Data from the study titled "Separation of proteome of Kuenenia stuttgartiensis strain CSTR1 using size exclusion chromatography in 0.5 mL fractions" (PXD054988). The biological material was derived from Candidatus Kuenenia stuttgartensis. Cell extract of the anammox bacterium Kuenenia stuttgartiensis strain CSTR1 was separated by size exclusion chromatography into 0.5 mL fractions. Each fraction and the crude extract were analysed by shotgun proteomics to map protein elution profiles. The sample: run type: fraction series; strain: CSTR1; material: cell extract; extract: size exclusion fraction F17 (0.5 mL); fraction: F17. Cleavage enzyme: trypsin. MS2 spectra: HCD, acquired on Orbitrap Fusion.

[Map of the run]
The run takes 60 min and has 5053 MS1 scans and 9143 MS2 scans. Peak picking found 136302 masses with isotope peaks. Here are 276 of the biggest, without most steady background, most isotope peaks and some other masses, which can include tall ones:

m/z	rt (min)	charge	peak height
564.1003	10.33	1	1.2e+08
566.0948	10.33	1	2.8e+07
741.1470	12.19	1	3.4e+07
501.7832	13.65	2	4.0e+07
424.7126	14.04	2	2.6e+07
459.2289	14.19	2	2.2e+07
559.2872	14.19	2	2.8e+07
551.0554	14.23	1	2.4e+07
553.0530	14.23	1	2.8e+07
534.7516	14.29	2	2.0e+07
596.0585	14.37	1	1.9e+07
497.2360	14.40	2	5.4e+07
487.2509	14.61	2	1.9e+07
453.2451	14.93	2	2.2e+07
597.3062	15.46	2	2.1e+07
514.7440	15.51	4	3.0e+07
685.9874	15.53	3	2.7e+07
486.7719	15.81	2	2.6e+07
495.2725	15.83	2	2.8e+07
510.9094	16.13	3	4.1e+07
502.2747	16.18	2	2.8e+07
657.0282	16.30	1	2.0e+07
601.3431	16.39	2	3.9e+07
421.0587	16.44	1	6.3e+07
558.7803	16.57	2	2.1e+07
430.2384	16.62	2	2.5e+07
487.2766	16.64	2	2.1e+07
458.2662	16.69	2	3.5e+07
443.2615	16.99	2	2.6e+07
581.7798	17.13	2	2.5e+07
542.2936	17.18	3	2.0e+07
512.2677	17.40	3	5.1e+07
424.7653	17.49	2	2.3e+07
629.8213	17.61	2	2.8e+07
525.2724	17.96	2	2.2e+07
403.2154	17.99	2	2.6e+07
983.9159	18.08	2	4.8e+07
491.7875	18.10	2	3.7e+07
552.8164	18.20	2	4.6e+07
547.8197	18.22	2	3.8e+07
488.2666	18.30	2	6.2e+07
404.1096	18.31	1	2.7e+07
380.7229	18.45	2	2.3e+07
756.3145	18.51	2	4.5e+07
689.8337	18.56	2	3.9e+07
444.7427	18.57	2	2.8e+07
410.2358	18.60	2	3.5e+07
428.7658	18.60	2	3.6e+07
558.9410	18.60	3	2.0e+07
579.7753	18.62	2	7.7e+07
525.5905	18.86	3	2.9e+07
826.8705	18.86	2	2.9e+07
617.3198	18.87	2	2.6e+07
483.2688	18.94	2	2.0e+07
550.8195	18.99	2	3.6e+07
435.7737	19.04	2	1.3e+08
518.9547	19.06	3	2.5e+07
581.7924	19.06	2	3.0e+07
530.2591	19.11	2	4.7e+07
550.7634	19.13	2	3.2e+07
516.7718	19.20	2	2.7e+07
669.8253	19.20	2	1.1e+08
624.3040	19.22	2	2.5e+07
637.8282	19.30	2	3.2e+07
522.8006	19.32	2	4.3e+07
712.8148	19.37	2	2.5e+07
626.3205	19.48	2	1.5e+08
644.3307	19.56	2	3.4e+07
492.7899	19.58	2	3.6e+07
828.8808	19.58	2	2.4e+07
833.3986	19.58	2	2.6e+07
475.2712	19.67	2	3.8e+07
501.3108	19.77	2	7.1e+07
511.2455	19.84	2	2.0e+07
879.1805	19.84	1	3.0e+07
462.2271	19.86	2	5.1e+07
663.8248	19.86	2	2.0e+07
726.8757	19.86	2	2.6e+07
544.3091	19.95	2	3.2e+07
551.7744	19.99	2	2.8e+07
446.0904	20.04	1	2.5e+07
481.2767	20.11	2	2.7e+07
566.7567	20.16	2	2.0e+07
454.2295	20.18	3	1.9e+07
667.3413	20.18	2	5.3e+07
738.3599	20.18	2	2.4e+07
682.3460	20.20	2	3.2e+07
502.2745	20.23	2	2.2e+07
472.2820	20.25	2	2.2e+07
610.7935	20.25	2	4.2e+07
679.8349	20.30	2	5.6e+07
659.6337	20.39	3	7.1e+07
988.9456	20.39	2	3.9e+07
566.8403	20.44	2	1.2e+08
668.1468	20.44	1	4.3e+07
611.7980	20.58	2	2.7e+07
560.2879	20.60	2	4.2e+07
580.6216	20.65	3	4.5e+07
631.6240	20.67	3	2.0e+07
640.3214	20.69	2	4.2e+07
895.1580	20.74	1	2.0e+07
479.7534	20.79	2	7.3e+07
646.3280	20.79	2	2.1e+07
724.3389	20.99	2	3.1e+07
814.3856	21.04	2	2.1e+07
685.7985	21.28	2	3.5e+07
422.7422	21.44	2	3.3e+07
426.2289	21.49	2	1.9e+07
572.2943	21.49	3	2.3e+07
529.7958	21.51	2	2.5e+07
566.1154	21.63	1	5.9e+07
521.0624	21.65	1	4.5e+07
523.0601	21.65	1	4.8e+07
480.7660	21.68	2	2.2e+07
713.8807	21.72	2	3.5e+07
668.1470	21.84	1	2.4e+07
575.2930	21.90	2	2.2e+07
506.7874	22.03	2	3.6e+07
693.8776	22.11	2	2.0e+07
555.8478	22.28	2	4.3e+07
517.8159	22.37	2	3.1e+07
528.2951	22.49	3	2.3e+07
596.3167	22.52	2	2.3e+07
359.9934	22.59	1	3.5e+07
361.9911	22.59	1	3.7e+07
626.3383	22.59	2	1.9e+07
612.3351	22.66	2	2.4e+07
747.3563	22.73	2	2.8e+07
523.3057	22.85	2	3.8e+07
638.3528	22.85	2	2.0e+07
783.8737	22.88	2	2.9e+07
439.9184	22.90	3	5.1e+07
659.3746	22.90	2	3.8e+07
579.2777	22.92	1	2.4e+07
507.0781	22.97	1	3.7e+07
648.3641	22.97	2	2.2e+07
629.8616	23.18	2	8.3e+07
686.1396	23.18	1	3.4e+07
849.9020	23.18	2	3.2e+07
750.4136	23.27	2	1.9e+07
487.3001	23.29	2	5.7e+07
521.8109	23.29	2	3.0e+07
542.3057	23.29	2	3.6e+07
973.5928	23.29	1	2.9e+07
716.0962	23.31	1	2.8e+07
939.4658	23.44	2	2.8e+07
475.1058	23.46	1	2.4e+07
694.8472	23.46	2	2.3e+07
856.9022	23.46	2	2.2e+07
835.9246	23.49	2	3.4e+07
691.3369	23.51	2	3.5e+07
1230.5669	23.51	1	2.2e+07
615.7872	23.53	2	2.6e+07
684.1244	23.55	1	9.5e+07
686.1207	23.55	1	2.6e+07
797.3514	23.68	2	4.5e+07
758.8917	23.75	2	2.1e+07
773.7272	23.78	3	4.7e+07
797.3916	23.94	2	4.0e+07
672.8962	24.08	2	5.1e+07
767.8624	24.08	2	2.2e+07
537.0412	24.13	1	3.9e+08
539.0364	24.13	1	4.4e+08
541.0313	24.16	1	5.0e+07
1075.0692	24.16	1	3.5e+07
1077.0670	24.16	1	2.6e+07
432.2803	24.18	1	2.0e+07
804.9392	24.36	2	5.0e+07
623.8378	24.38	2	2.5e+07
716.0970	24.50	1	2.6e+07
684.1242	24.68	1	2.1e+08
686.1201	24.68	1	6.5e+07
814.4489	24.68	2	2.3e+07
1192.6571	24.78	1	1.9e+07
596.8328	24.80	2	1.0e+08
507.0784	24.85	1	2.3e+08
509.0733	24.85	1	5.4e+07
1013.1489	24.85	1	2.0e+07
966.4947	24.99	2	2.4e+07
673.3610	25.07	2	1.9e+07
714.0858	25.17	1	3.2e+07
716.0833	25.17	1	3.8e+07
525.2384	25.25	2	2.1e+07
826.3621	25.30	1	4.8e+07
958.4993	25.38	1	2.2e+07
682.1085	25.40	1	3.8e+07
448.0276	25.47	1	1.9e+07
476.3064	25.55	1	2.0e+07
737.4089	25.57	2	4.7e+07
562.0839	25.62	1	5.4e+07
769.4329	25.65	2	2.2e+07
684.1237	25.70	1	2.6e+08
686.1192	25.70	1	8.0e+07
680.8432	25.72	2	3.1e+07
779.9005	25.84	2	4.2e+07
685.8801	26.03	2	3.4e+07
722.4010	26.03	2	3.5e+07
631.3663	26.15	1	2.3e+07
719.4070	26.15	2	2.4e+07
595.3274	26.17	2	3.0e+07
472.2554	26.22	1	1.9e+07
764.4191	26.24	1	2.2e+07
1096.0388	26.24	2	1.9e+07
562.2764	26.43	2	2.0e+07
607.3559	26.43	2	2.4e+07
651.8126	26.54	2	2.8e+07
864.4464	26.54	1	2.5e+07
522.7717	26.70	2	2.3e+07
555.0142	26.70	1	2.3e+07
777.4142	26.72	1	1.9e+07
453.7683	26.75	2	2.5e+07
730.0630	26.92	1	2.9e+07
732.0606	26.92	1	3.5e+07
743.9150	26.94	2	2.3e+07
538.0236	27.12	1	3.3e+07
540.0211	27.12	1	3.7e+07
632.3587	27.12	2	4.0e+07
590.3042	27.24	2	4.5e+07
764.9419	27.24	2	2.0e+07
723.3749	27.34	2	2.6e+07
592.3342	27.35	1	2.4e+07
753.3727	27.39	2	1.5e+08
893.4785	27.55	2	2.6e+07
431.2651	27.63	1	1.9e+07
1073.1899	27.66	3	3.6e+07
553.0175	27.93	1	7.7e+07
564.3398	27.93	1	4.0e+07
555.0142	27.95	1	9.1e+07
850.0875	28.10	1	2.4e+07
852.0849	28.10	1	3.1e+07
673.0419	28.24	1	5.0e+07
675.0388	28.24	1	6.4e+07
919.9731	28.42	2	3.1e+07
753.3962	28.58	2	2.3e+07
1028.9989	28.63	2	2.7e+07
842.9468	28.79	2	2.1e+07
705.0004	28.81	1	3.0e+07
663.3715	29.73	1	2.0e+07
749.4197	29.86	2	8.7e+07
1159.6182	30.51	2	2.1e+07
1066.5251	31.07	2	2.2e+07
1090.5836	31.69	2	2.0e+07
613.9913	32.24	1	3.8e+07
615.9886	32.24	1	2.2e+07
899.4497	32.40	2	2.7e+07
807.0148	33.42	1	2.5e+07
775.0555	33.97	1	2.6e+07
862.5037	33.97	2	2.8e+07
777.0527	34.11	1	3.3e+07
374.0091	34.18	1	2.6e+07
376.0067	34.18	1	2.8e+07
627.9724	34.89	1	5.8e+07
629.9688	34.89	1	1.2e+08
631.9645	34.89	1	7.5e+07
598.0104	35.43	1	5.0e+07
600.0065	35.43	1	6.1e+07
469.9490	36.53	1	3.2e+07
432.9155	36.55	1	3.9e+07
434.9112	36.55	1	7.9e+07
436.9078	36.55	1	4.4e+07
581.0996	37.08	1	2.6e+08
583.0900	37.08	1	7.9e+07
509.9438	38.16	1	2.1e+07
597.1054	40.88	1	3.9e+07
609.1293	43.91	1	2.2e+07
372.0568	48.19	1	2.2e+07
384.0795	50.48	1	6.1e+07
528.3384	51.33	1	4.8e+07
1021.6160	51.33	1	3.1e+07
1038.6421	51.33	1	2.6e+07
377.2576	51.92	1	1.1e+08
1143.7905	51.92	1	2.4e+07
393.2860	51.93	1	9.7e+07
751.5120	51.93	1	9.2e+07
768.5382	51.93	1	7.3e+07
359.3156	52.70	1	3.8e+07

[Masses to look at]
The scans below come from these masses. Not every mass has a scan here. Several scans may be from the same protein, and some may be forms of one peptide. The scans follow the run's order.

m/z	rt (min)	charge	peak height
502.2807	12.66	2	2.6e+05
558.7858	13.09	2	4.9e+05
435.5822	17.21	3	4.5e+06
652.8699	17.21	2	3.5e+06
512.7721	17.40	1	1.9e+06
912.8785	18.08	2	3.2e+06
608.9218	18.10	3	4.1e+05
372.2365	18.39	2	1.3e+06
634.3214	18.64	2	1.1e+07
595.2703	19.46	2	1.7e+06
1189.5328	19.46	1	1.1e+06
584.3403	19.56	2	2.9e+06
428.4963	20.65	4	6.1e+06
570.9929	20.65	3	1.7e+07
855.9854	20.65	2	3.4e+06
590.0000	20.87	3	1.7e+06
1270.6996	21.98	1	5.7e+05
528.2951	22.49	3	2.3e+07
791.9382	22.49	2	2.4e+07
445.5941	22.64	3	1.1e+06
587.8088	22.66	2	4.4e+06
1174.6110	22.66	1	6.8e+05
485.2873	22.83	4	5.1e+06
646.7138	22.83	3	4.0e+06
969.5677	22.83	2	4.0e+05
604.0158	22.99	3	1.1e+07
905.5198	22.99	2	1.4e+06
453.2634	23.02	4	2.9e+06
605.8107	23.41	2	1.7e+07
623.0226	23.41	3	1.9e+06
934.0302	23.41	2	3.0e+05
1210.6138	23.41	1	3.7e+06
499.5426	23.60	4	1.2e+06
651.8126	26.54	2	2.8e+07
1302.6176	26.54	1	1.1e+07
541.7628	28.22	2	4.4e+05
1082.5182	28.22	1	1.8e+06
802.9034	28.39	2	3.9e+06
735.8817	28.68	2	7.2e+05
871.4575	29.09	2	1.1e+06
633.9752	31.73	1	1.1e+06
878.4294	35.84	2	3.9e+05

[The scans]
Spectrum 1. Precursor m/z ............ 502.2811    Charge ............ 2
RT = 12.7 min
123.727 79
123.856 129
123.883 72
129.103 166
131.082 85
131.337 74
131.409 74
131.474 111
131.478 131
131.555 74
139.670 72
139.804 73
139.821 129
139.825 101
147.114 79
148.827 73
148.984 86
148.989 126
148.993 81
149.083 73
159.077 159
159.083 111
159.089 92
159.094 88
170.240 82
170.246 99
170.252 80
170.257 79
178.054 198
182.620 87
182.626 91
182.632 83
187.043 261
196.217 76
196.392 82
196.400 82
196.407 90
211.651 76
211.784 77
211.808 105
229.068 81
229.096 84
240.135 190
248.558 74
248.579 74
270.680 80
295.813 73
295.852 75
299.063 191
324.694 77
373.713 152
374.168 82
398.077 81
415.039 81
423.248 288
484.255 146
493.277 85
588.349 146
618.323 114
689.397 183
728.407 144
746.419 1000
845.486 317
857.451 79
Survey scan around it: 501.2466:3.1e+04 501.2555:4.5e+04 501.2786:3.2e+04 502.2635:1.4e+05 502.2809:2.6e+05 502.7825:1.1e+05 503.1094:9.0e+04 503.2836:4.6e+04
Assignment: GTVGTGRVEK
Estimated confidence: high
Could also be: none close
Marked peaks:
y(1)-H2O	129.103
a(2)	131.082
y(1)	147.114
b(2)	159.077
b(3)-H2O	240.135
y(7)²⁺	373.713
y(8)²⁺	423.248
precursor-H2O²⁺	493.277
y(5)	588.349
y(6)	689.397
b(8)	728.407
y(7)	746.419
y(8)	845.486
b(9)	857.451

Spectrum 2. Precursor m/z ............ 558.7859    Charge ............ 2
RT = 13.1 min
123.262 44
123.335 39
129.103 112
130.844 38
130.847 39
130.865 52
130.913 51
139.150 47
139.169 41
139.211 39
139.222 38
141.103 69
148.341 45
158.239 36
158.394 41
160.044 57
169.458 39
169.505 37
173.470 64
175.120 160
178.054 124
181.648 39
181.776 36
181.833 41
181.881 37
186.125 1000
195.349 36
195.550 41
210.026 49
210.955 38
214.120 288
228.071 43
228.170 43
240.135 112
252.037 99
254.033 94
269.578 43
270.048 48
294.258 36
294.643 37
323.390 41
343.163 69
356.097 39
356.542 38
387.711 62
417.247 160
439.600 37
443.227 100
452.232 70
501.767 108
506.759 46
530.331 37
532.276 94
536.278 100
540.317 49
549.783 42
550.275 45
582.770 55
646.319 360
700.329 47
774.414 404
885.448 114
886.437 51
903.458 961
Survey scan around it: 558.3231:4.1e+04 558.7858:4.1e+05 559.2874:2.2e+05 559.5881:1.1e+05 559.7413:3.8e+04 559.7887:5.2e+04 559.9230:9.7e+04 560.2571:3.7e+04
Assignment: [Carbamidomethyl]-GVEKNDLER
Estimated confidence: medium
Could also be: none close
Marked peaks:
y(1)	175.120
a(2)	186.125
b(2)	214.120
b(3)	343.163
y(6)²⁺	387.711
y(3)	417.247
y(7)-H2O²⁺	443.227
y(7)²⁺	452.232
y(8)²⁺	501.767
y(4)	532.276
precursor-H2O²⁺	549.783
precursor-NH3²⁺	550.275
y(5)	646.319
b(6)	700.329
y(6)	774.414
y(7)-H2O	885.448
y(7)-NH3	886.437
y(7)	903.458

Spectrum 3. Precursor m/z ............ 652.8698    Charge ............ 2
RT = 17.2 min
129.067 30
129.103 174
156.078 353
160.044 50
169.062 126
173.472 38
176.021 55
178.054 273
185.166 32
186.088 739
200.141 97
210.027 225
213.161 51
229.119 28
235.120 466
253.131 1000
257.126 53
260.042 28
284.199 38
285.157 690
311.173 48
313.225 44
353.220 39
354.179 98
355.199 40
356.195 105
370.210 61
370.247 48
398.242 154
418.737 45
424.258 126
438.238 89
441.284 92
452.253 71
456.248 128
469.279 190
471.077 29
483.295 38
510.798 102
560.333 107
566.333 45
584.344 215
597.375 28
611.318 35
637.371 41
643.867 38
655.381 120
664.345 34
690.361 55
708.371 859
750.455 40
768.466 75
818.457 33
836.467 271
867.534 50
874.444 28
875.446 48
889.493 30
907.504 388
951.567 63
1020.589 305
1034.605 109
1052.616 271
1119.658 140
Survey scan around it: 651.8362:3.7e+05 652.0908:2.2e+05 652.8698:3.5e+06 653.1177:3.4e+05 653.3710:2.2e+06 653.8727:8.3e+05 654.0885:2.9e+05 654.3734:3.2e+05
Assignment: GQVLAKPGSITPH
Estimated confidence: high
Could also be: none close
Marked peaks:
y(1)	156.078
b(2)-NH3	169.062
int VL-CO	185.166
b(2)	186.088
int AK	200.141
int VL	213.161
y(2)-H2O	235.120
y(2)	253.131
int VLA	284.199
b(3)	285.157
int LAK	313.225
y(3)	354.179
int PGSI	355.199
int KPGS	370.210
a(4)	370.247
b(4)	398.242
y(8)²⁺	418.737
a(5)	441.284
b(5)-NH3	452.253
int PGSIT	456.248
b(5)	469.279
y(10)²⁺	510.798
y(11)²⁺	560.333
b(12)-H2O²⁺	566.333
b(6)	597.375
y(6)	611.318
precursor-H2O²⁺	643.867
y(7)-H2O	690.361
y(7)	708.371
y(8)-H2O	818.457
y(8)	836.467
y(9)-H2O	889.493
y(9)	907.504
b(10)	951.567
y(10)	1020.589
b(11)-H2O	1034.605
b(11)	1052.616
y(11)	1119.658

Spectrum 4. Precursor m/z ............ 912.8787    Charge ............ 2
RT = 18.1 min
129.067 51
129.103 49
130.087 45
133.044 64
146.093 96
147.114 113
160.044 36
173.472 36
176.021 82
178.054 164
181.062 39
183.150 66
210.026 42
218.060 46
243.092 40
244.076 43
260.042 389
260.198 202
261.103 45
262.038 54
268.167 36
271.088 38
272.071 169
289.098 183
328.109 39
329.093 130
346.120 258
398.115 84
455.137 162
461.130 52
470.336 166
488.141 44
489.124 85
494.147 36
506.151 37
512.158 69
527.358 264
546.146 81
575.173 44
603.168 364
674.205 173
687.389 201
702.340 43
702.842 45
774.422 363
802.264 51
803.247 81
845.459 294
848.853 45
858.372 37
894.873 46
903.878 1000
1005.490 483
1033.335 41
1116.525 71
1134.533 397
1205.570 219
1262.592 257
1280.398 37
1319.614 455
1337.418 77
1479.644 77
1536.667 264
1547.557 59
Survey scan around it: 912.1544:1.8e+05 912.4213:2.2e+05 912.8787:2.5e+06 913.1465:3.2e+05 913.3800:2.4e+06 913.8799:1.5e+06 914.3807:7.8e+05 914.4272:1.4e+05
Assignment: QC[Carbamidomethyl]GC[Carbamidomethyl]GGAEC[Carbamidomethyl]ASC[Carbamidomethyl]GPILK
Estimated confidence: high
Could also be: none close
Marked peaks:
int GA	129.067
y(1)-H2O	129.103
y(1)-NH3	130.087
immonium C(cam)	133.044
y(1)	147.114
int C[Carbamidomethyl]G	218.060
y(2)	260.198
a(2)	261.103
int GPI	268.167
b(2)-H2O	271.088
b(2)-NH3	272.071
b(2)	289.098
b(3)-H2O	328.109
b(3)-NH3	329.093
b(3)	346.120
y(4)	470.336
b(4)-H2O	488.141
b(4)-NH3	489.124
b(4)	506.151
y(5)	527.358
b(5)-NH3	546.146
b(6)-NH3	603.168
b(7)-NH3	674.205
y(6)	687.389
y(7)	774.422
b(8)-H2O	802.264
b(8)-NH3	803.247
y(8)	845.459
y(16)²⁺	848.853
precursor-H2O²⁺	903.878
y(9)	1005.490
b(10)-H2O	1033.335
y(10)-H2O	1116.525
y(10)	1134.533
y(11)	1205.570
y(12)	1262.592
b(12)-H2O	1280.398
y(13)	1319.614
b(13)-H2O	1337.418
y(14)	1479.644
y(15)	1536.667
b(15)-H2O	1547.557

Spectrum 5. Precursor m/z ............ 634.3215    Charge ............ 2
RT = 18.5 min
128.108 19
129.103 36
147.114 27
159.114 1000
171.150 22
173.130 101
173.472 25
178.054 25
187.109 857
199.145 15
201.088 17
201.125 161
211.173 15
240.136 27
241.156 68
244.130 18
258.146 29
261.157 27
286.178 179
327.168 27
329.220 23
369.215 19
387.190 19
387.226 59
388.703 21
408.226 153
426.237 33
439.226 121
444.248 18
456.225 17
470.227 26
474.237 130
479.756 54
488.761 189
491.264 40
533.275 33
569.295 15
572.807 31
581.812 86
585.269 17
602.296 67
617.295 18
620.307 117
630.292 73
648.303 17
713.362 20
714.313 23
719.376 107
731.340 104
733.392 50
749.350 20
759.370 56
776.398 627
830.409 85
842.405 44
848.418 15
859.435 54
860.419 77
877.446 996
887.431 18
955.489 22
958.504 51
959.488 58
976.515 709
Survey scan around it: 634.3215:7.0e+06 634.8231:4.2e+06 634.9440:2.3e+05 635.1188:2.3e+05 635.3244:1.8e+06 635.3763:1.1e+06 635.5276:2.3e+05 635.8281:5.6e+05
Assignment: no reliable match

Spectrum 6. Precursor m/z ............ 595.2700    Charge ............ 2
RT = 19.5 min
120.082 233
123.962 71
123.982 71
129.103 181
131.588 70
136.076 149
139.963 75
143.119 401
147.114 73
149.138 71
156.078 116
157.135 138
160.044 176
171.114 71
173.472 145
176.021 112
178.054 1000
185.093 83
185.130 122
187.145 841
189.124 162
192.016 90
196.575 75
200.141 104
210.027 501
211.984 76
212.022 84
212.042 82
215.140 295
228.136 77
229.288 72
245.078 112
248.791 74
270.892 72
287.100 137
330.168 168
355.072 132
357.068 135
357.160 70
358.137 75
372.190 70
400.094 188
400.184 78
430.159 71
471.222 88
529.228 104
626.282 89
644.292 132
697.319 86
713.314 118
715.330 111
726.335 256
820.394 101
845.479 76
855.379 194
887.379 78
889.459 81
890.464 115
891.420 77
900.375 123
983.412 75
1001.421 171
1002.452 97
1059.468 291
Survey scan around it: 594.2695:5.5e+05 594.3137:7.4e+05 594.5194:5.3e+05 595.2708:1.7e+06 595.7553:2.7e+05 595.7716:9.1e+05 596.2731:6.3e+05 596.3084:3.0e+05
Assignment: TLDEGQAGDNLG
Estimated confidence: high
Could also be: none close
Marked peaks:
y(2)-H2O	171.114
a(2)	187.145
y(2)	189.124
b(2)	215.140
int GDN	287.100
b(3)	330.168
int AGDN	358.137
y(4)-H2O	400.184
int DEGQ	430.159
y(6)-NH3	529.228
b(6)-H2O	626.282
b(6)	644.292
b(7)-H2O	697.319
b(7)	715.330
b(9)	887.379
b(10)-H2O	983.412
b(10)	1001.421

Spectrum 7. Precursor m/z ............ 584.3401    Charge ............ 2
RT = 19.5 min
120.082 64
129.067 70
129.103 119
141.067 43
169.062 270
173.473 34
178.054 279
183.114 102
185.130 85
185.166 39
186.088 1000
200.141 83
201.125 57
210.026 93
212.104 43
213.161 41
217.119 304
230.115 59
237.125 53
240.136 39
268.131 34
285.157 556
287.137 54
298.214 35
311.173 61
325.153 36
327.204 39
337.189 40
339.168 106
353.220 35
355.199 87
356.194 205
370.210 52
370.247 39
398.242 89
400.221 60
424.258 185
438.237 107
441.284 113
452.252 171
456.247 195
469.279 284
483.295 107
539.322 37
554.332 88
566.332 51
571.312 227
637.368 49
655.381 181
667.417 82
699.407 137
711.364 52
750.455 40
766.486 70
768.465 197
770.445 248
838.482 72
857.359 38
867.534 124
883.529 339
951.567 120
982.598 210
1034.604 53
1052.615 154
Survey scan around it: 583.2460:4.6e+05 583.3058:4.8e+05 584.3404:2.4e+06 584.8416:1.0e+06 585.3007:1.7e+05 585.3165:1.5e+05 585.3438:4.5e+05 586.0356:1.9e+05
Against scan 3, the neutral mass is about 137.06 Da lighter. Recurring here: scan 3's b(2), b(3), b(4), b(5), b(10) and b(11). Shifted by that mass: that scan's y(3) to 217.119 (y(2) here), y(7) to 571.312 (y(6) here), y(8) to 699.407 (y(7) here), y(9) to 770.445 (y(8) here), y(10) to 883.529 (y(9) here).
Assignment: GQVLAKPGSITP
Estimated confidence: high
Could also be: none close
Marked peaks:
b(2)-NH3	169.062
int SI-H2O	183.114
int LA	185.130
int VL-CO	185.166
b(2)	186.088
int AK	200.141
int SI	201.125
int VL	213.161
y(2)	217.119
b(3)-NH3	268.131
b(3)	285.157
int PGSI	355.199
int KPGS	370.210
a(4)	370.247
b(4)	398.242
a(5)	441.284
b(5)-NH3	452.252
y(5)-H2O	456.247
b(5)	469.279
y(6)	571.312
y(7)	699.407
y(8)	770.445
b(9)	838.482
y(9)	883.529
b(10)	951.567
y(10)	982.598
b(11)-H2O	1034.604
b(11)	1052.615

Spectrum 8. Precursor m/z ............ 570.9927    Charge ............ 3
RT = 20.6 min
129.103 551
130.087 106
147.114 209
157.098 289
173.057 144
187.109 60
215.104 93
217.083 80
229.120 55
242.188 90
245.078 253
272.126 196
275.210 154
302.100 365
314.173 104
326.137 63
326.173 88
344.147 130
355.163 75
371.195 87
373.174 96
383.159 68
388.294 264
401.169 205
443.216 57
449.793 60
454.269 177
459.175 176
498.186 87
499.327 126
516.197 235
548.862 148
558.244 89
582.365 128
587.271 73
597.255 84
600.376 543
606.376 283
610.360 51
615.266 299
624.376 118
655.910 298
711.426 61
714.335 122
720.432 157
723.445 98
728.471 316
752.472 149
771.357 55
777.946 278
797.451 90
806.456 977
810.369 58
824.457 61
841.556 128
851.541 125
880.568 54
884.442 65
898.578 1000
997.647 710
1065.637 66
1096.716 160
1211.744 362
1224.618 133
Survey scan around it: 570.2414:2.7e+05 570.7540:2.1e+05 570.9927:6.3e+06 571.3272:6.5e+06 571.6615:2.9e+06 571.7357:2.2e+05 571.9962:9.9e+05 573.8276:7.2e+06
Assignment: VGDEVDVVGIKPDIKK
Estimated confidence: high
Could also be: none close
Marked peaks:
a(2)	129.103
y(1)-NH3	130.087
y(1)	147.114
b(2)	157.098
int GD	173.057
int VD-CO	187.109
int VD	215.104
int DE-CO	217.083
int EV	229.120
int IK	242.188
int DE	245.078
b(3)	272.126
y(2)	275.210
int GDE	302.100
int VDV	314.173
int DEV-H2O	326.137
int PDI	326.173
int DEV	344.147
int DVVG	371.195
a(4)	373.174
b(4)-H2O	383.159
y(3)	388.294
b(4)	401.169
int EVDV	443.216
y(8)²⁺	449.793
int IKPD	454.269
int DEVD	459.175
y(9)²⁺	499.327
y(10)²⁺	548.862
y(5)-H2O	582.365
a(6)	587.271
b(6)-H2O	597.255
y(5)	600.376
y(11)²⁺	606.376
b(6)	615.266
y(12)²⁺	655.910
y(13)-H2O²⁺	711.426
b(7)	714.335
y(13)²⁺	720.432
y(6)	728.471
y(14)²⁺	777.946
y(15)-H2O²⁺	797.451
y(15)²⁺	806.456
y(7)	841.556
y(8)-H2O	880.568
y(8)	898.578
y(9)	997.647
y(10)	1096.716
y(11)	1211.744

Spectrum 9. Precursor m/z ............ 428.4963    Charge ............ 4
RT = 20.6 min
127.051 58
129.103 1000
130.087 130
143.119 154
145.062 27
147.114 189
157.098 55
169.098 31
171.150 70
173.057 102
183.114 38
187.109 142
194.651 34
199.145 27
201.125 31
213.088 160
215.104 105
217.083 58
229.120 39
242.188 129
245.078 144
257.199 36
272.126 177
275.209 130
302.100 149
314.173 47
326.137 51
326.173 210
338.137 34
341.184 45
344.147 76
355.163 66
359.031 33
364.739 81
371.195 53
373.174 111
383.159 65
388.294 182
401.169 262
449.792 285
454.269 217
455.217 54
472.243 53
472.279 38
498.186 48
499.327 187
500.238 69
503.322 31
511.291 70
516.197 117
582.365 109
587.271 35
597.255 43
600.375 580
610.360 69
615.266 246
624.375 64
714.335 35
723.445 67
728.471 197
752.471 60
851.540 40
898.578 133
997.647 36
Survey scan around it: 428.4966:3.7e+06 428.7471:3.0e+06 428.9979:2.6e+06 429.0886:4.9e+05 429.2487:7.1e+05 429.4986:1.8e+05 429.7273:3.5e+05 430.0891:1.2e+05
The same neutral mass as scan 8, in a different charge state and at about the same time. Shared peaks include scan 8's y(2), y(3), y(5), y(6), y(8), y(8)²⁺, y(9) and y(9)²⁺.
Assignment: VGDEVDVVGIKPDIKK
Estimated confidence: high
Could also be: none close
Marked peaks:
a(2)	129.103
y(1)-NH3	130.087
int GD-CO	145.062
y(1)	147.114
b(2)	157.098
int VV-CO	171.150
int GD	173.057
int VD-CO	187.109
y(3)²⁺	194.651
int VV	199.145
int EV-CO	201.125
int PD	213.088
int VD	215.104
int DE-CO	217.083
int EV	229.120
int IK	242.188
int DE	245.078
y(2)-H2O	257.199
b(3)	272.126
y(2)	275.209
int GDE	302.100
int VDV	314.173
int DEV-H2O	326.137
int PDI	326.173
int KPD	341.184
int DEV	344.147
y(6)²⁺	364.739
int DVVG	371.195
a(4)	373.174
b(4)-H2O	383.159
y(3)	388.294
b(4)	401.169
y(8)²⁺	449.792
int IKPD	454.269
a(5)	472.243
y(9)²⁺	499.327
b(5)	500.238
y(4)	503.322
y(5)-H2O	582.365
a(6)	587.271
b(6)-H2O	597.255
y(5)	600.375
b(6)	615.266
b(7)	714.335
y(6)	728.471
y(8)	898.578
y(9)	997.647

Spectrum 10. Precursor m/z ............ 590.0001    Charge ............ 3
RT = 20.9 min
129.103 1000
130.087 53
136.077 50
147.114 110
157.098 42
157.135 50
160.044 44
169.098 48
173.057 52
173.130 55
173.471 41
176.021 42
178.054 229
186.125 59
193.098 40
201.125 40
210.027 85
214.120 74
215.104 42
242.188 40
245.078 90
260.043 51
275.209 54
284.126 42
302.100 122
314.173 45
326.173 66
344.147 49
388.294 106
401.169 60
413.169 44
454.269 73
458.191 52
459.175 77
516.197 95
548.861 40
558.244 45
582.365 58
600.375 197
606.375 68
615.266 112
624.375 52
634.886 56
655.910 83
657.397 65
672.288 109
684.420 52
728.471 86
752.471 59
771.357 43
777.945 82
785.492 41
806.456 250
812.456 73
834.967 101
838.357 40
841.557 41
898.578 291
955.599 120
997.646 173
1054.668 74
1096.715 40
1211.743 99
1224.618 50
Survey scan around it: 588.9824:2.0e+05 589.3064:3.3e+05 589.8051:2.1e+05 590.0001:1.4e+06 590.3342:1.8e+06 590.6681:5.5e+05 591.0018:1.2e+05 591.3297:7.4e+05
Against scan 8, this peptide measures about 57.02 Da heavier. Recurring here: that scan's y(9), y(10), y(10)²⁺, y(11), y(11)²⁺, y(12)²⁺, y(14)²⁺ and y(15)²⁺. Shifted by that mass: that scan's b(2) to 214.120, b(4) to 458.191, b(6) to 672.288, b(7) to 771.357.
Assignment: [Carbamidomethyl]-VGDEVDVVGIKPDIKK
Estimated confidence: medium
Could also be: none close
Marked peaks:
a(1)	129.103
y(1)-NH3	130.087
y(1)	147.114
b(1)	157.098
int GD	173.057
a(2)	186.125
b(2)	214.120
int VD	215.104
int IK	242.188
int DE	245.078
y(2)	275.209
int GDE	302.100
int VDV	314.173
int PDI	326.173
int DEV	344.147
y(3)	388.294
int GDEV	401.169
int IKPD	454.269
b(4)	458.191
int DEVD	459.175
y(10)²⁺	548.861
y(5)-H2O	582.365
y(5)	600.375
y(11)²⁺	606.375
y(12)²⁺	655.910
b(6)	672.288
y(6)	728.471
b(7)	771.357
y(14)²⁺	777.945
y(15)²⁺	806.456
y(7)	841.557
y(8)	898.578
y(9)	997.646
y(10)	1096.715
y(11)	1211.743

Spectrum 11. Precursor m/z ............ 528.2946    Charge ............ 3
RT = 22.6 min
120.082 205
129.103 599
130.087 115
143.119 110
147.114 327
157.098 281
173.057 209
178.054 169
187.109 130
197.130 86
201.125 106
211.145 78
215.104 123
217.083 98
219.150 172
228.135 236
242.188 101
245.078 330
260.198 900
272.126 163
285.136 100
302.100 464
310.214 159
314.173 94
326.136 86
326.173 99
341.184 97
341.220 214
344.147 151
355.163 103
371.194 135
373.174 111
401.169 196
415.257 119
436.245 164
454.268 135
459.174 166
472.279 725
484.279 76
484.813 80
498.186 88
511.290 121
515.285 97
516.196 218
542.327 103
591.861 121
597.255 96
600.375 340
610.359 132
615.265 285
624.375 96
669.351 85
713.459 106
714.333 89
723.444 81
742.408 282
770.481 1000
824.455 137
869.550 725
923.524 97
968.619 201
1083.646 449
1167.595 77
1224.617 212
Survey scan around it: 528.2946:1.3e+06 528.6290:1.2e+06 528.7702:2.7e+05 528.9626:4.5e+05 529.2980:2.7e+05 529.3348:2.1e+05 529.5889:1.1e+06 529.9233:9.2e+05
Relative to scan 9, this peptide measures about 128.09 Da lighter. Recurring here: scan 9's b(2), b(3), b(4), b(6), b(7) and y(1). Moved by the same mass: that scan's y(3) to 260.198 (y(2) here), y(5) to 472.279 (y(4) here), y(6) to 600.375 (y(5) here), y(8) to 770.481 (y(7) here), y(9) to 869.550 (y(8) here).
Assignment: VGDEVDVVGIKPDIK
Estimated confidence: high
Could also be: none close
Marked peaks:
a(2)	129.103
y(1)-NH3	130.087
y(1)	147.114
b(2)	157.098
int GD	173.057
int VD-CO	187.109
int VD	215.104
int DE-CO	217.083
y(2)-H2O	242.188
int DE	245.078
y(2)	260.198
b(3)	272.126
int GDE	302.100
int VDV	314.173
int DEV-H2O	326.136
int PDI	326.173
int KPD	341.184
int DEV	344.147
int DVVG	371.194
a(4)	373.174
b(4)	401.169
y(4)-H2O	454.268
int DEVD	459.174
y(4)	472.279
y(9)²⁺	484.813
y(10)²⁺	542.327
y(11)²⁺	591.861
b(6)-H2O	597.255
y(5)	600.375
b(6)	615.265
y(6)	713.459
b(7)	714.333
y(14)²⁺	742.408
y(7)	770.481
y(8)	869.550
y(9)	968.619
y(10)	1083.646

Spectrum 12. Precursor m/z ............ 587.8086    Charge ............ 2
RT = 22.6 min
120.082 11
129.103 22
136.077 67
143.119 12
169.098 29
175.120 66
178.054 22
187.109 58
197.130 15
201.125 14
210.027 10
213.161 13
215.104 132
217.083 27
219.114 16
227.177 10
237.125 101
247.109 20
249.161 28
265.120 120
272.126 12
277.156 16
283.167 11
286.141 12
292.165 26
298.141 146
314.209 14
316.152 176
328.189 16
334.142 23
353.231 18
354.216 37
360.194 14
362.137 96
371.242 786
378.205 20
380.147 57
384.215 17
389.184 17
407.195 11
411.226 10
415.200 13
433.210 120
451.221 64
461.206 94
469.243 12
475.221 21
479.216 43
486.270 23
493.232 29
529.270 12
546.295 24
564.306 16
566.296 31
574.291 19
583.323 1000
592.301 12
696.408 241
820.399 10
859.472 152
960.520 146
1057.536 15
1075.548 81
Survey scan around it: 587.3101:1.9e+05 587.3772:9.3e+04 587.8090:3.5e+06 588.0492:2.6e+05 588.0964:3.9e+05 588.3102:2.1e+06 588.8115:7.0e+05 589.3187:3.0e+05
Assignment: VDTYIPDPVR
Estimated confidence: high
Could also be: none close
Marked peaks:
immonium Y	136.077
y(1)	175.120
a(2)	187.109
int PV	197.130
b(2)	215.104
int DT	217.083
int TY-CO	237.125
int TY-H2O	247.109
int YI-CO	249.161
int TY	265.120
int YI	277.156
y(5)²⁺	292.165
b(3)-H2O	298.141
b(3)	316.152
y(3)-H2O	353.231
y(3)-NH3	354.216
int TYI-H2O	360.194
int DTY-H2O	362.137
y(3)	371.242
int TYI	378.205
int DTY	380.147
a(4)	451.221
b(4)-H2O	461.206
y(4)-NH3	469.243
b(4)	479.216
y(4)	486.270
int DTYI	493.232
y(9)-H2O²⁺	529.270
a(5)	564.306
y(5)-NH3	566.296
b(5)-H2O	574.291
y(5)	583.323
b(5)	592.301
y(6)	696.408
y(7)	859.472
y(8)	960.520
y(9)-H2O	1057.536
y(9)	1075.548

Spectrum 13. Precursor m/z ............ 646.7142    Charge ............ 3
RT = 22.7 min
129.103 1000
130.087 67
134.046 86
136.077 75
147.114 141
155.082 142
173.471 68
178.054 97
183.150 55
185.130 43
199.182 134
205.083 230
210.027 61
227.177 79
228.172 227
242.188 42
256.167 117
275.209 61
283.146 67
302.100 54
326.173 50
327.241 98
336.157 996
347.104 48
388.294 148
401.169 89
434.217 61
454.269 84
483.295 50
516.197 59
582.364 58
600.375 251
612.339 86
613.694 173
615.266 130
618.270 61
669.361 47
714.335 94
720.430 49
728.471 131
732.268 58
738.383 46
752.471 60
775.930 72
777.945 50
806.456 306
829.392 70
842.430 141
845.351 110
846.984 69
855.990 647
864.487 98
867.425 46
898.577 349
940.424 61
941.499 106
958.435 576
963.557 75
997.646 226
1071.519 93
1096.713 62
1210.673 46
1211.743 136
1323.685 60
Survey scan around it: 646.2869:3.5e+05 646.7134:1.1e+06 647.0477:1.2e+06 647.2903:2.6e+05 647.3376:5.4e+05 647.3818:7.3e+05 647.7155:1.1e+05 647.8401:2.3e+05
Compared with scan 8, this peptide measures about 227.16 Da heavier. The peaks in common include that scan's y(6), y(8), y(9), y(10), y(11), y(13)²⁺, y(14)²⁺ and y(15)²⁺. Moved by the same mass: scan 8's b(6) to 842.430 (b(8) here), b(7) to 941.499 (b(9) here).
Assignment: VKVGDEVDVVGIKPDIKK
Estimated confidence: high
Could also be: none close
Marked peaks:
y(1)-H2O	129.103
y(1)-NH3	130.087
y(1)	147.114
b(2)	228.172
int VVG	256.167
y(2)	275.209
int GDE	302.100
int PDI	326.173
b(3)	327.241
y(3)	388.294
int VGDE	401.169
int IKPD	454.269
y(5)-H2O	582.364
y(5)	600.375
y(17)³⁺	613.694
y(13)²⁺	720.430
y(6)	728.471
b(15)²⁺	775.930
y(14)²⁺	777.945
y(15)²⁺	806.456
b(8)	842.430
y(16)-H2O²⁺	846.984
y(16)²⁺	855.990
y(8)	898.577
b(9)	941.499
y(9)	997.646
y(10)	1096.713
b(12)	1210.673
y(11)	1211.743

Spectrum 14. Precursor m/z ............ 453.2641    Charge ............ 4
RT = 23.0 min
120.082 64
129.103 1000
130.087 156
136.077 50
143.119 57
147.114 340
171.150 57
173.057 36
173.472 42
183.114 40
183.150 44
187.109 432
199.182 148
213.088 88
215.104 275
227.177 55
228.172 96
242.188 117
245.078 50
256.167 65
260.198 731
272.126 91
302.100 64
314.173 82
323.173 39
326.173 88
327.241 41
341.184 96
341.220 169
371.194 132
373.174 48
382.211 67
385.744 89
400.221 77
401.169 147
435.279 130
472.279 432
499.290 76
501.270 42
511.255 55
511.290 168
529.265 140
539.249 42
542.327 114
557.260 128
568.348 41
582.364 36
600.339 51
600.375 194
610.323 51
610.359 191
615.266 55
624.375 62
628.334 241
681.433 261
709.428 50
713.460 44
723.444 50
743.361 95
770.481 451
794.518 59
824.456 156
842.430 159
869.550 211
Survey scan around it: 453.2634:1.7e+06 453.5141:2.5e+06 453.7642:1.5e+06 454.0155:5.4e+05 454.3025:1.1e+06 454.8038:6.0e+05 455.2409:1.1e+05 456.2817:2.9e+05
Against scan 13, this peptide measures about 128.09 Da lighter. The peaks in common include that scan's b(2), b(3), b(8) and y(1). Moved by the same mass: that scan's y(3) to 260.198 (y(2) here), y(5) to 472.279 (y(4) here), y(6) to 600.375 (y(5) here), y(8) to 770.481 (y(7) here), y(9) to 869.550 (y(8) here).
Assignment: VKVGDEVDVVGIKPDIK
Estimated confidence: high
Could also be: none close
Marked peaks:
y(1)-H2O	129.103
y(1)-NH3	130.087
y(1)	147.114
int GD	173.057
int VD-CO	187.109
int PD	213.088
int VD	215.104
b(2)	228.172
y(2)-H2O	242.188
int DE	245.078
int VVG	256.167
y(2)	260.198
int VGD	272.126
int GDE	302.100
int VDV	314.173
int PDI	326.173
b(3)	327.241
int KPD	341.184
int DVVG	371.194
y(7)²⁺	385.744
int KVGD	400.221
int VGDE	401.169
y(8)²⁺	435.279
y(4)	472.279
b(5)	499.290
y(10)²⁺	542.327
y(5)-H2O	582.364
a(6)	600.339
y(5)	600.375
b(6)-H2O	610.323
b(6)	628.334
y(6)	713.460
y(7)	770.481
b(8)	842.430
y(8)	869.550

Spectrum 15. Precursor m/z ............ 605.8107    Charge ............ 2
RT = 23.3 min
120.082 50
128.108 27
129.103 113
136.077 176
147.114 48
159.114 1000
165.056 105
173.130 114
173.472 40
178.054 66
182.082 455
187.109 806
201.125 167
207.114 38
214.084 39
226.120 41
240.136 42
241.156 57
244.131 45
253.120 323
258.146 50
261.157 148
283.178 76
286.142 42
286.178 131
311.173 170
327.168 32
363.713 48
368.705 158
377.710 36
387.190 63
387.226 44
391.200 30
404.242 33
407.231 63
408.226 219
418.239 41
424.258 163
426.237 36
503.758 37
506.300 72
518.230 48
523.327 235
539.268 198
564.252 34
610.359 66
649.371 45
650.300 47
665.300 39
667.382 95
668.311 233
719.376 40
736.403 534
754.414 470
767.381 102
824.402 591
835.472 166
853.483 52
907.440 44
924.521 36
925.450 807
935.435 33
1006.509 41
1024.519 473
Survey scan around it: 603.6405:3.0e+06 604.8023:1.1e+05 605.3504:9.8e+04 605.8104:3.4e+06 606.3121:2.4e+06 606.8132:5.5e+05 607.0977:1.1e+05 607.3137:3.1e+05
Assignment: SVVTGVEMFNK
Estimated confidence: high
Could also be: none close
Marked peaks:
immonium F	120.082
y(1)-H2O	129.103
y(1)	147.114
a(2)	159.114
int VT-CO	173.130
b(2)	187.109
int VT	201.125
int VTG-H2O	240.136
y(2)-NH3	244.131
int VTG	258.146
y(2)	261.157
int GVE	286.142
b(3)	286.178
int TGVE	387.190
b(4)	387.226
y(3)-NH3	391.200
y(3)	408.226
b(5)-H2O	426.237
y(9)-H2O²⁺	503.758
y(4)	539.268
y(5)-H2O	650.300
y(5)	668.311
y(6)	767.381
y(7)	824.402
y(8)-H2O	907.440
y(8)	925.450
y(9)-H2O	1006.509
y(9)	1024.519

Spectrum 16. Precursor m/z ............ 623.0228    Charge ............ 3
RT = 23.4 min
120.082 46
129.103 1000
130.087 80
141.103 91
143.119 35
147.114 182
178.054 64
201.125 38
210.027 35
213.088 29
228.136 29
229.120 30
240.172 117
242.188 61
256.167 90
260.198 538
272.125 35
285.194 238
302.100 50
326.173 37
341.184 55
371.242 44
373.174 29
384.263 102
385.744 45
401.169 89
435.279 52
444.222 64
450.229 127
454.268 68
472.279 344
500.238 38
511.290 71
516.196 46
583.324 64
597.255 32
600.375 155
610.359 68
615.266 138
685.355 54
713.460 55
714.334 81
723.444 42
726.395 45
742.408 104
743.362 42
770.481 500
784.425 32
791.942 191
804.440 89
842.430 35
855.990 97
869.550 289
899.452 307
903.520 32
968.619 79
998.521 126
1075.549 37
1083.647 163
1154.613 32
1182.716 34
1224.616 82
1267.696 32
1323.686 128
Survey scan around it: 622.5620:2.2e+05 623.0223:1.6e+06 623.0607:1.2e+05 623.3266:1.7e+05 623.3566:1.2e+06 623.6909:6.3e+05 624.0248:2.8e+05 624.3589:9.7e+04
Compared with scan 14, this peptide measures about 57.02 Da heavier. Recurring here: scan 14's y(2), y(4), y(5), y(6), y(7), y(7)²⁺, y(8) and y(8)²⁺. Shifted by that mass: scan 14's b(2) to 285.194, b(3) to 384.263, b(6) to 685.355, b(8) to 899.452.
Assignment: [Carbamidomethyl]-VKVGDEVDVVGIKPDIK
Estimated confidence: fairly high
Could also be: none close
Marked peaks:
a(1)	129.103
y(1)-NH3	130.087
y(1)	147.114
int EV-CO	201.125
int PD	213.088
int EV	229.120
y(2)-H2O	242.188
int VVG	256.167
y(2)	260.198
int VGD	272.125
b(2)	285.194
int GDE	302.100
int PDI	326.173
int KPD	341.184
b(3)	384.263
y(7)²⁺	385.744
int VGDE	401.169
y(8)²⁺	435.279
b(8)²⁺	450.229
y(4)-H2O	454.268
y(4)	472.279
y(5)	600.375
b(6)	685.355
y(6)	713.460
y(14)²⁺	742.408
y(7)	770.481
b(7)	784.425
y(15)²⁺	791.942
b(15)²⁺	804.440
y(16)²⁺	855.990
y(8)	869.550
b(8)	899.452
y(9)	968.619
b(9)	998.521
y(10)	1083.647
b(11)	1154.613
y(11)	1182.716
b(12)	1267.696

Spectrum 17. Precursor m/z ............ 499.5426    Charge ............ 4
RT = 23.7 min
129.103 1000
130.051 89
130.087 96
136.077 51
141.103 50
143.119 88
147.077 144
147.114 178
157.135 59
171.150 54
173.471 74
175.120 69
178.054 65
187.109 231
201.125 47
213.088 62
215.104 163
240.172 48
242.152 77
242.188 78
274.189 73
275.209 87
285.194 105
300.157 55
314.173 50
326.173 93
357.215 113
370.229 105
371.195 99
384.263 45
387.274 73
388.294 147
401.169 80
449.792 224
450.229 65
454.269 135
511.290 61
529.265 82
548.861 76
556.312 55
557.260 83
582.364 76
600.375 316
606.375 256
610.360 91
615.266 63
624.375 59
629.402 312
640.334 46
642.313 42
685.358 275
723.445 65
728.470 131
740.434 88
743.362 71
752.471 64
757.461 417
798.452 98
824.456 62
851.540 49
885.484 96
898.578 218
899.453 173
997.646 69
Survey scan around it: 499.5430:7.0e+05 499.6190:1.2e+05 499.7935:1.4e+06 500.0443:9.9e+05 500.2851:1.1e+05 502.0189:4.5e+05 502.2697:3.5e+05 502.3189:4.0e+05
Against scan 13, the neutral mass is about 57.02 Da heavier. Shared peaks include that scan's y(1), y(2), y(3), y(5), y(6), y(8) and y(9). Moved by the same mass: that scan's b(2) to 285.194, b(3) to 384.263, b(8) to 899.453.
Assignment: [Carbamidomethyl]-VKVGDEVDVVGIKPDIKK
Estimated confidence: medium
Could also be: none close
Marked peaks:
a(1)	129.103
y(1)-NH3	130.087
y(1)	147.114
int VD-CO	187.109
int PD	213.088
int VD	215.104
int IK	242.188
y(2)	275.209
b(2)	285.194
int VDV	314.173
int PDI	326.173
int DIK	357.215
int DVVG	371.195
b(3)	384.263
y(3)	388.294
int VGDE	401.169
y(8)²⁺	449.792
b(8)²⁺	450.229
int IKPD	454.269
y(10)²⁺	548.861
b(5)	556.312
y(5)-H2O	582.364
y(5)	600.375
y(11)²⁺	606.375
b(6)	685.358
y(6)	728.470
y(8)	898.578
b(8)	899.453
y(9)	997.646

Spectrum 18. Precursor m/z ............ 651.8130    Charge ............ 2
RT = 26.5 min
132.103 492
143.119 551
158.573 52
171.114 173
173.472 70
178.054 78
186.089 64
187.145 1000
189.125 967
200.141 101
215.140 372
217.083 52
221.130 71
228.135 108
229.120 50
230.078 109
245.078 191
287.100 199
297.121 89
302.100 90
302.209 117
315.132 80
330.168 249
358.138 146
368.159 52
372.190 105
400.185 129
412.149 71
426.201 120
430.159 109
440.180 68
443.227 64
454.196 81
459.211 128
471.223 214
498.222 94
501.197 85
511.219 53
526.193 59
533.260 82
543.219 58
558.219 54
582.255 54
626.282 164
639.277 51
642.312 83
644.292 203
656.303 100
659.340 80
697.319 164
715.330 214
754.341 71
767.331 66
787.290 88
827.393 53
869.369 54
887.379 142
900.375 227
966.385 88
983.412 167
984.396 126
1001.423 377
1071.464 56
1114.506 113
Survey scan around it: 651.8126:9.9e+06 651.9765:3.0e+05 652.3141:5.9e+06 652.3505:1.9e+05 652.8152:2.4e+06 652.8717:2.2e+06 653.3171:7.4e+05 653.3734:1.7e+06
Against scan 6, the neutral mass is about 113.09 Da heavier. Shared peaks include that scan's b(2), b(3), b(6), b(7), b(9) and b(10). Shifted by that mass: scan 6's y(2) to 302.209 (y(3) here).
Assignment: TLDEGQAGDNLGL
Estimated confidence: high
Could also be: none close
Marked peaks:
y(1)	132.103
y(2)-H2O	171.114
int GQ	186.089
a(2)	187.145
y(2)	189.125
int NL-CO	200.141
b(2)	215.140
int DE-CO	217.083
int NL	228.135
int LD	229.120
int DN	230.078
int DE	245.078
int GDN	287.100
int EGQ-H2O	297.121
int DEG	302.100
y(3)	302.209
int EGQ	315.132
b(3)	330.168
int AGDN	358.138
int GDNL	400.185
int DEGQ	430.159
b(4)	459.211
b(5)-H2O	498.222
b(6)-H2O	626.282
y(7)-NH3	642.312
b(6)	644.292
y(7)	659.340
b(7)-H2O	697.319
b(7)	715.330
b(8)-H2O	754.341
y(9)-NH3	827.393
b(9)-H2O	869.369
b(9)	887.379
b(10)-H2O	983.412
b(10)-NH3	984.396
b(10)	1001.423
y(11)-NH3	1071.464
b(11)	1114.506

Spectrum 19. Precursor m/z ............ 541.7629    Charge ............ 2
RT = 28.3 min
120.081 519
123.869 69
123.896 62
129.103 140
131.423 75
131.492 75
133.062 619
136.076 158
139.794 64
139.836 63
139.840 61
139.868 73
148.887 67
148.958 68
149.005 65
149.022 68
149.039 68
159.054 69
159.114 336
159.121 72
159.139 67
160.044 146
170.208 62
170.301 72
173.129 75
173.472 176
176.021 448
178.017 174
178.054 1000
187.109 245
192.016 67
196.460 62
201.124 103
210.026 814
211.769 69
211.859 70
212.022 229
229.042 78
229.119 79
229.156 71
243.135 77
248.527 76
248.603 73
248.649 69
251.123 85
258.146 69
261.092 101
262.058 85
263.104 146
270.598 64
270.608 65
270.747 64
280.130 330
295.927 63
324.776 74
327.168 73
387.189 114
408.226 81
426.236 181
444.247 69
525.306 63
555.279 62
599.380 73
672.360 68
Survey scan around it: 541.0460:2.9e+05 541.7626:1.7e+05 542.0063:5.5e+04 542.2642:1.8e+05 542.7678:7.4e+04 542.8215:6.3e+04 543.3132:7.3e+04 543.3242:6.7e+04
Against scan 15, the neutral mass is about 128.10 Da lighter. Recurring here: scan 15's b(2). Moved by the same mass: that scan's y(2) to 133.062 (y(1) here), y(3) to 280.130 (y(2) here).
Assignment: SVVTGVEMFN
Estimated confidence: high
Could also be: none close
Marked peaks:
immonium F	120.081
y(1)	133.062
a(2)	159.114
b(2)	187.109
int VTG	258.146
y(2)-NH3	263.104
y(2)	280.130
int TGVE	387.189
b(5)-H2O	426.236
b(5)	444.247
b(6)-H2O	525.306
b(7)	672.360

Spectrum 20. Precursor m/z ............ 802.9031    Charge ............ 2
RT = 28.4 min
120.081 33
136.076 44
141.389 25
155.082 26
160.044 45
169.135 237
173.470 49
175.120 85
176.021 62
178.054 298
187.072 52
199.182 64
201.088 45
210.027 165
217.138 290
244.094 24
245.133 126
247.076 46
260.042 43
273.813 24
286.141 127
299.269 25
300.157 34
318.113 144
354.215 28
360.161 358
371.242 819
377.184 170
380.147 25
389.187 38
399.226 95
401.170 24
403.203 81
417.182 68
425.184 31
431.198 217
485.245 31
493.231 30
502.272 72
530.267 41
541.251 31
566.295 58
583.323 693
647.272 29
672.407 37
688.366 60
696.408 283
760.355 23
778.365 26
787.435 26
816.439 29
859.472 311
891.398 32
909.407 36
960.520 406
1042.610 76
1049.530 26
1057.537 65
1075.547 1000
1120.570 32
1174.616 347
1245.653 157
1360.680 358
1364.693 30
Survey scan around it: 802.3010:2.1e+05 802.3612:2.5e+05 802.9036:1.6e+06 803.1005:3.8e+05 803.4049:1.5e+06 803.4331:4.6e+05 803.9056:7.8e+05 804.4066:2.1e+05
Compared with scan 12, the neutral mass is about 430.19 Da heavier. The peaks in common include that scan's y(1), y(3), y(5), y(6), y(7), y(8) and y(9). Shifted by that mass: that scan's b(4) to 909.407 (b(8) here).
Assignment: LMDAVDTYIPDPVR
Estimated confidence: high
Could also be: none close
Marked peaks:
immonium Y	136.076
y(1)	175.120
int DA	187.072
a(2)	217.138
b(2)	245.133
int MD	247.076
int DAV	286.141
int MDA	318.113
y(3)-NH3	354.215
b(3)	360.161
y(3)	371.242
int DTY	380.147
int DAVD	401.170
a(4)	403.203
int MDAV	417.182
b(4)	431.198
int DTYI	493.231
a(5)	502.272
b(5)	530.267
y(5)-NH3	566.295
y(5)	583.323
y(6)	696.408
y(7)	859.472
b(8)-H2O	891.398
b(8)	909.407
y(8)	960.520
y(9)-H2O	1057.537
y(9)	1075.547
y(10)	1174.616
y(11)	1245.653
y(12)	1360.680

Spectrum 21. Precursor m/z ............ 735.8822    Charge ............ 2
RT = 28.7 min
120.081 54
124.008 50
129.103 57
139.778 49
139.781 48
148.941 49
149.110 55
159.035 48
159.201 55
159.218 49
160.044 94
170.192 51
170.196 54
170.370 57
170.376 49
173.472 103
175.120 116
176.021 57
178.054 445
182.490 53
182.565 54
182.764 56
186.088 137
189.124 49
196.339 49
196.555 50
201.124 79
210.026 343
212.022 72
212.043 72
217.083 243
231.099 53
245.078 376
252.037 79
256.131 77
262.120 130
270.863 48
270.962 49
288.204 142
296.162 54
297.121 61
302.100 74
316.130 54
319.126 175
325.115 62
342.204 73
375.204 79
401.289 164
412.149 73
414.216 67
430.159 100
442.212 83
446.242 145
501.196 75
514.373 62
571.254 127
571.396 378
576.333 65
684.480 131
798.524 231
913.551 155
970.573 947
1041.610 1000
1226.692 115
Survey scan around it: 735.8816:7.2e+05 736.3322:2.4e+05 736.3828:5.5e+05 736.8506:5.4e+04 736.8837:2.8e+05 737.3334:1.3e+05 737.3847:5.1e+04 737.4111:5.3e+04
Assignment: DEGQAGDNLGLLLR
Estimated confidence: high
Could also be: none close
Marked peaks:
y(1)	175.120
int GQ	186.088
a(2)	217.083
b(2)	245.078
y(2)	288.204
b(3)	302.100
y(3)	401.289
b(4)-H2O	412.149
b(4)	430.159
b(5)	501.196
y(4)	514.373
y(5)	571.396
y(11)-H2O²⁺	576.333
y(6)	684.480
y(7)	798.524
y(8)	913.551
y(9)	970.573
y(10)	1041.610
y(12)	1226.692

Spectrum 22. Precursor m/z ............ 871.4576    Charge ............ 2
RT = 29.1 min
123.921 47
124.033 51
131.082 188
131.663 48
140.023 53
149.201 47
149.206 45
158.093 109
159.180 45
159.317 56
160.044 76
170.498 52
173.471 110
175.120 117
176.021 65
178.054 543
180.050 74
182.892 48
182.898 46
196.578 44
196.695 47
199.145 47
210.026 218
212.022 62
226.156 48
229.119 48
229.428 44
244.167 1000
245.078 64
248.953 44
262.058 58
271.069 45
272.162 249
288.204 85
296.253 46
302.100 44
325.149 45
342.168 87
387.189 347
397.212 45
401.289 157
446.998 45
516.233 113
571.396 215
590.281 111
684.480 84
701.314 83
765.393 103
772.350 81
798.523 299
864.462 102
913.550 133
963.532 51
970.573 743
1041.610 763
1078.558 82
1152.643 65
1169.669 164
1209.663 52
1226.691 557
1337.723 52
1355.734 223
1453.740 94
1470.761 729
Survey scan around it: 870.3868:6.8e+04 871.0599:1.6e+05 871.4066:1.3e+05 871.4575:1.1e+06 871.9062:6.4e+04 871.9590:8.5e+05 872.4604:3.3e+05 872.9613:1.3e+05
Assignment: [Carbamidomethyl]-TLDEGQAGDNLGLLLR
Estimated confidence: low
Could also be: none close
Marked peaks:
a(1)	131.082
y(1)-NH3	158.093
y(1)	175.120
int LD	229.119
a(2)	244.167
int DE	245.078
b(2)	272.162
y(2)	288.204
int DEG	302.100
b(3)	387.189
y(3)	401.289
b(4)	516.233
y(5)	571.396
y(6)	684.480
b(6)	701.314
b(7)	772.350
y(7)	798.523
y(8)	913.550
y(9)	970.573
y(10)	1041.610
y(11)-NH3	1152.643
y(11)	1169.669
y(12)-NH3	1209.663
y(12)	1226.691
y(13)-H2O	1337.723
y(13)	1355.734
y(14)-NH3	1453.740
y(14)	1470.761

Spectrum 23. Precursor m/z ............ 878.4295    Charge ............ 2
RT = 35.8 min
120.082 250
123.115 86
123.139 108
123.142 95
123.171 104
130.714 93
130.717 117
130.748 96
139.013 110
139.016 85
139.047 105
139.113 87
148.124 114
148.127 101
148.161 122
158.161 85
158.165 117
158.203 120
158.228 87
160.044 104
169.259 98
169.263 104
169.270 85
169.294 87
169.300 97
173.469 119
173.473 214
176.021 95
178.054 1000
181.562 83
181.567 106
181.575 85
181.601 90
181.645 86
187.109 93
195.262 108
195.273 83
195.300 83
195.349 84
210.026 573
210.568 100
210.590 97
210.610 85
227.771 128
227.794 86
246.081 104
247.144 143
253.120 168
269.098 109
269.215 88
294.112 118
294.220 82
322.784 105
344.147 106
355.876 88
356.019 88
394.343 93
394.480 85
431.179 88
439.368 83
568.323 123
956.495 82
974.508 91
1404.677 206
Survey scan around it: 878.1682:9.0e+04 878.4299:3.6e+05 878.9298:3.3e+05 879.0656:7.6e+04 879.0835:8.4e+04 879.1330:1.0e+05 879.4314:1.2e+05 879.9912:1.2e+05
Assignment: EIDKPFLMSVEDVFS
Estimated confidence: low
Could also be: none close
Marked peaks:
immonium F	120.082
y(2)	253.120
b(8)-H2O	956.495
b(8)	974.508
b(12)	1404.677

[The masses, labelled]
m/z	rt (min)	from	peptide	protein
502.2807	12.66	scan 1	GTVGTGRVEK	tufA
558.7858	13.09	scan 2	[Carbamidomethyl]-GVEKNDLER (uncertain)	tufA, if the peptide is right
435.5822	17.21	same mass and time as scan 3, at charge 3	GQVLAKPGSITPH	tufA
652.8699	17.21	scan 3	GQVLAKPGSITPH	tufA
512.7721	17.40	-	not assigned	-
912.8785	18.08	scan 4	QC[Carbamidomethyl]GC[Carbamidomethyl]GGAEC[Carbamidomethyl]ASC[Carbamidomethyl]GPILK	tufA
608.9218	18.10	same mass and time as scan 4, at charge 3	QC[Carbamidomethyl]GC[Carbamidomethyl]GGAEC[Carbamidomethyl]ASC[Carbamidomethyl]GPILK	tufA
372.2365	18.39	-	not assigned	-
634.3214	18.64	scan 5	not assigned	-
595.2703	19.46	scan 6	TLDEGQAGDNLG	tufA
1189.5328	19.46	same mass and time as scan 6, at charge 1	TLDEGQAGDNLG	tufA
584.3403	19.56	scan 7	GQVLAKPGSITP	tufA
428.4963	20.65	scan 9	VGDEVDVVGIKPDIKK	tufA
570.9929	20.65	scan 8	VGDEVDVVGIKPDIKK	tufA
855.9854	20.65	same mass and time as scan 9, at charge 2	VGDEVDVVGIKPDIKK	tufA
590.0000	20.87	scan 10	[Carbamidomethyl]-VGDEVDVVGIKPDIKK (uncertain)	tufA, if the peptide is right
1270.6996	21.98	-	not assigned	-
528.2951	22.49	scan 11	VGDEVDVVGIKPDIK	tufA
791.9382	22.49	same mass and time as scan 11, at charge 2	VGDEVDVVGIKPDIK	tufA
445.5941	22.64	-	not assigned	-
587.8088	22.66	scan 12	VDTYIPDPVR	tufA
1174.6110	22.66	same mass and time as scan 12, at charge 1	VDTYIPDPVR	tufA
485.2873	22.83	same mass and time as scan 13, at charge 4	VKVGDEVDVVGIKPDIKK	tufA
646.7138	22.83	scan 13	VKVGDEVDVVGIKPDIKK	tufA
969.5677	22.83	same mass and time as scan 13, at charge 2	VKVGDEVDVVGIKPDIKK	tufA
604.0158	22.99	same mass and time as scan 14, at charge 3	VKVGDEVDVVGIKPDIK	tufA
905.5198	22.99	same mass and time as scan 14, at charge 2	VKVGDEVDVVGIKPDIK	tufA
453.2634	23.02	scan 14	VKVGDEVDVVGIKPDIK	tufA
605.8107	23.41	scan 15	SVVTGVEMFNK	tufA
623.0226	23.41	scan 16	[Carbamidomethyl]-VKVGDEVDVVGIKPDIK	tufA
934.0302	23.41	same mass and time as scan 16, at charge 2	[Carbamidomethyl]-VKVGDEVDVVGIKPDIK	tufA
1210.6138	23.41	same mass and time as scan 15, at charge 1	SVVTGVEMFNK	tufA
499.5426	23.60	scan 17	[Carbamidomethyl]-VKVGDEVDVVGIKPDIKK (uncertain)	tufA, if the peptide is right
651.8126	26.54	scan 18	TLDEGQAGDNLGL	tufA
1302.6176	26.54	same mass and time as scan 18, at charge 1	TLDEGQAGDNLGL	tufA
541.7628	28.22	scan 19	SVVTGVEMFN	tufA
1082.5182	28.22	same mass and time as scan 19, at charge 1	SVVTGVEMFN	tufA
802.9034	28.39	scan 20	LMDAVDTYIPDPVR	tufA
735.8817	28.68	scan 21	DEGQAGDNLGLLLR	tufA
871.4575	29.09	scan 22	[Carbamidomethyl]-TLDEGQAGDNLGLLLR (only a guess)	tufA, if the peptide is right
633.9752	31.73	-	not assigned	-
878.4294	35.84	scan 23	EIDKPFLMSVEDVFS (uncertain)	tufA, if the peptide is right

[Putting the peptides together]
- Scans 1, 3, 4, 6, 7, 8, 9, 11, 12, 13, 14, 15, 16, 18, 19, 20 and 21: 15 peptides of Elongation factor Tu (tufA, Q1Q123, Kuenenia stuttgartiensis). These scans cover residues 180-210, 230-239, 242-286 and 296-308 of its 400 residues. Scans 2, 10, 17, 22 and 23 may belong here too.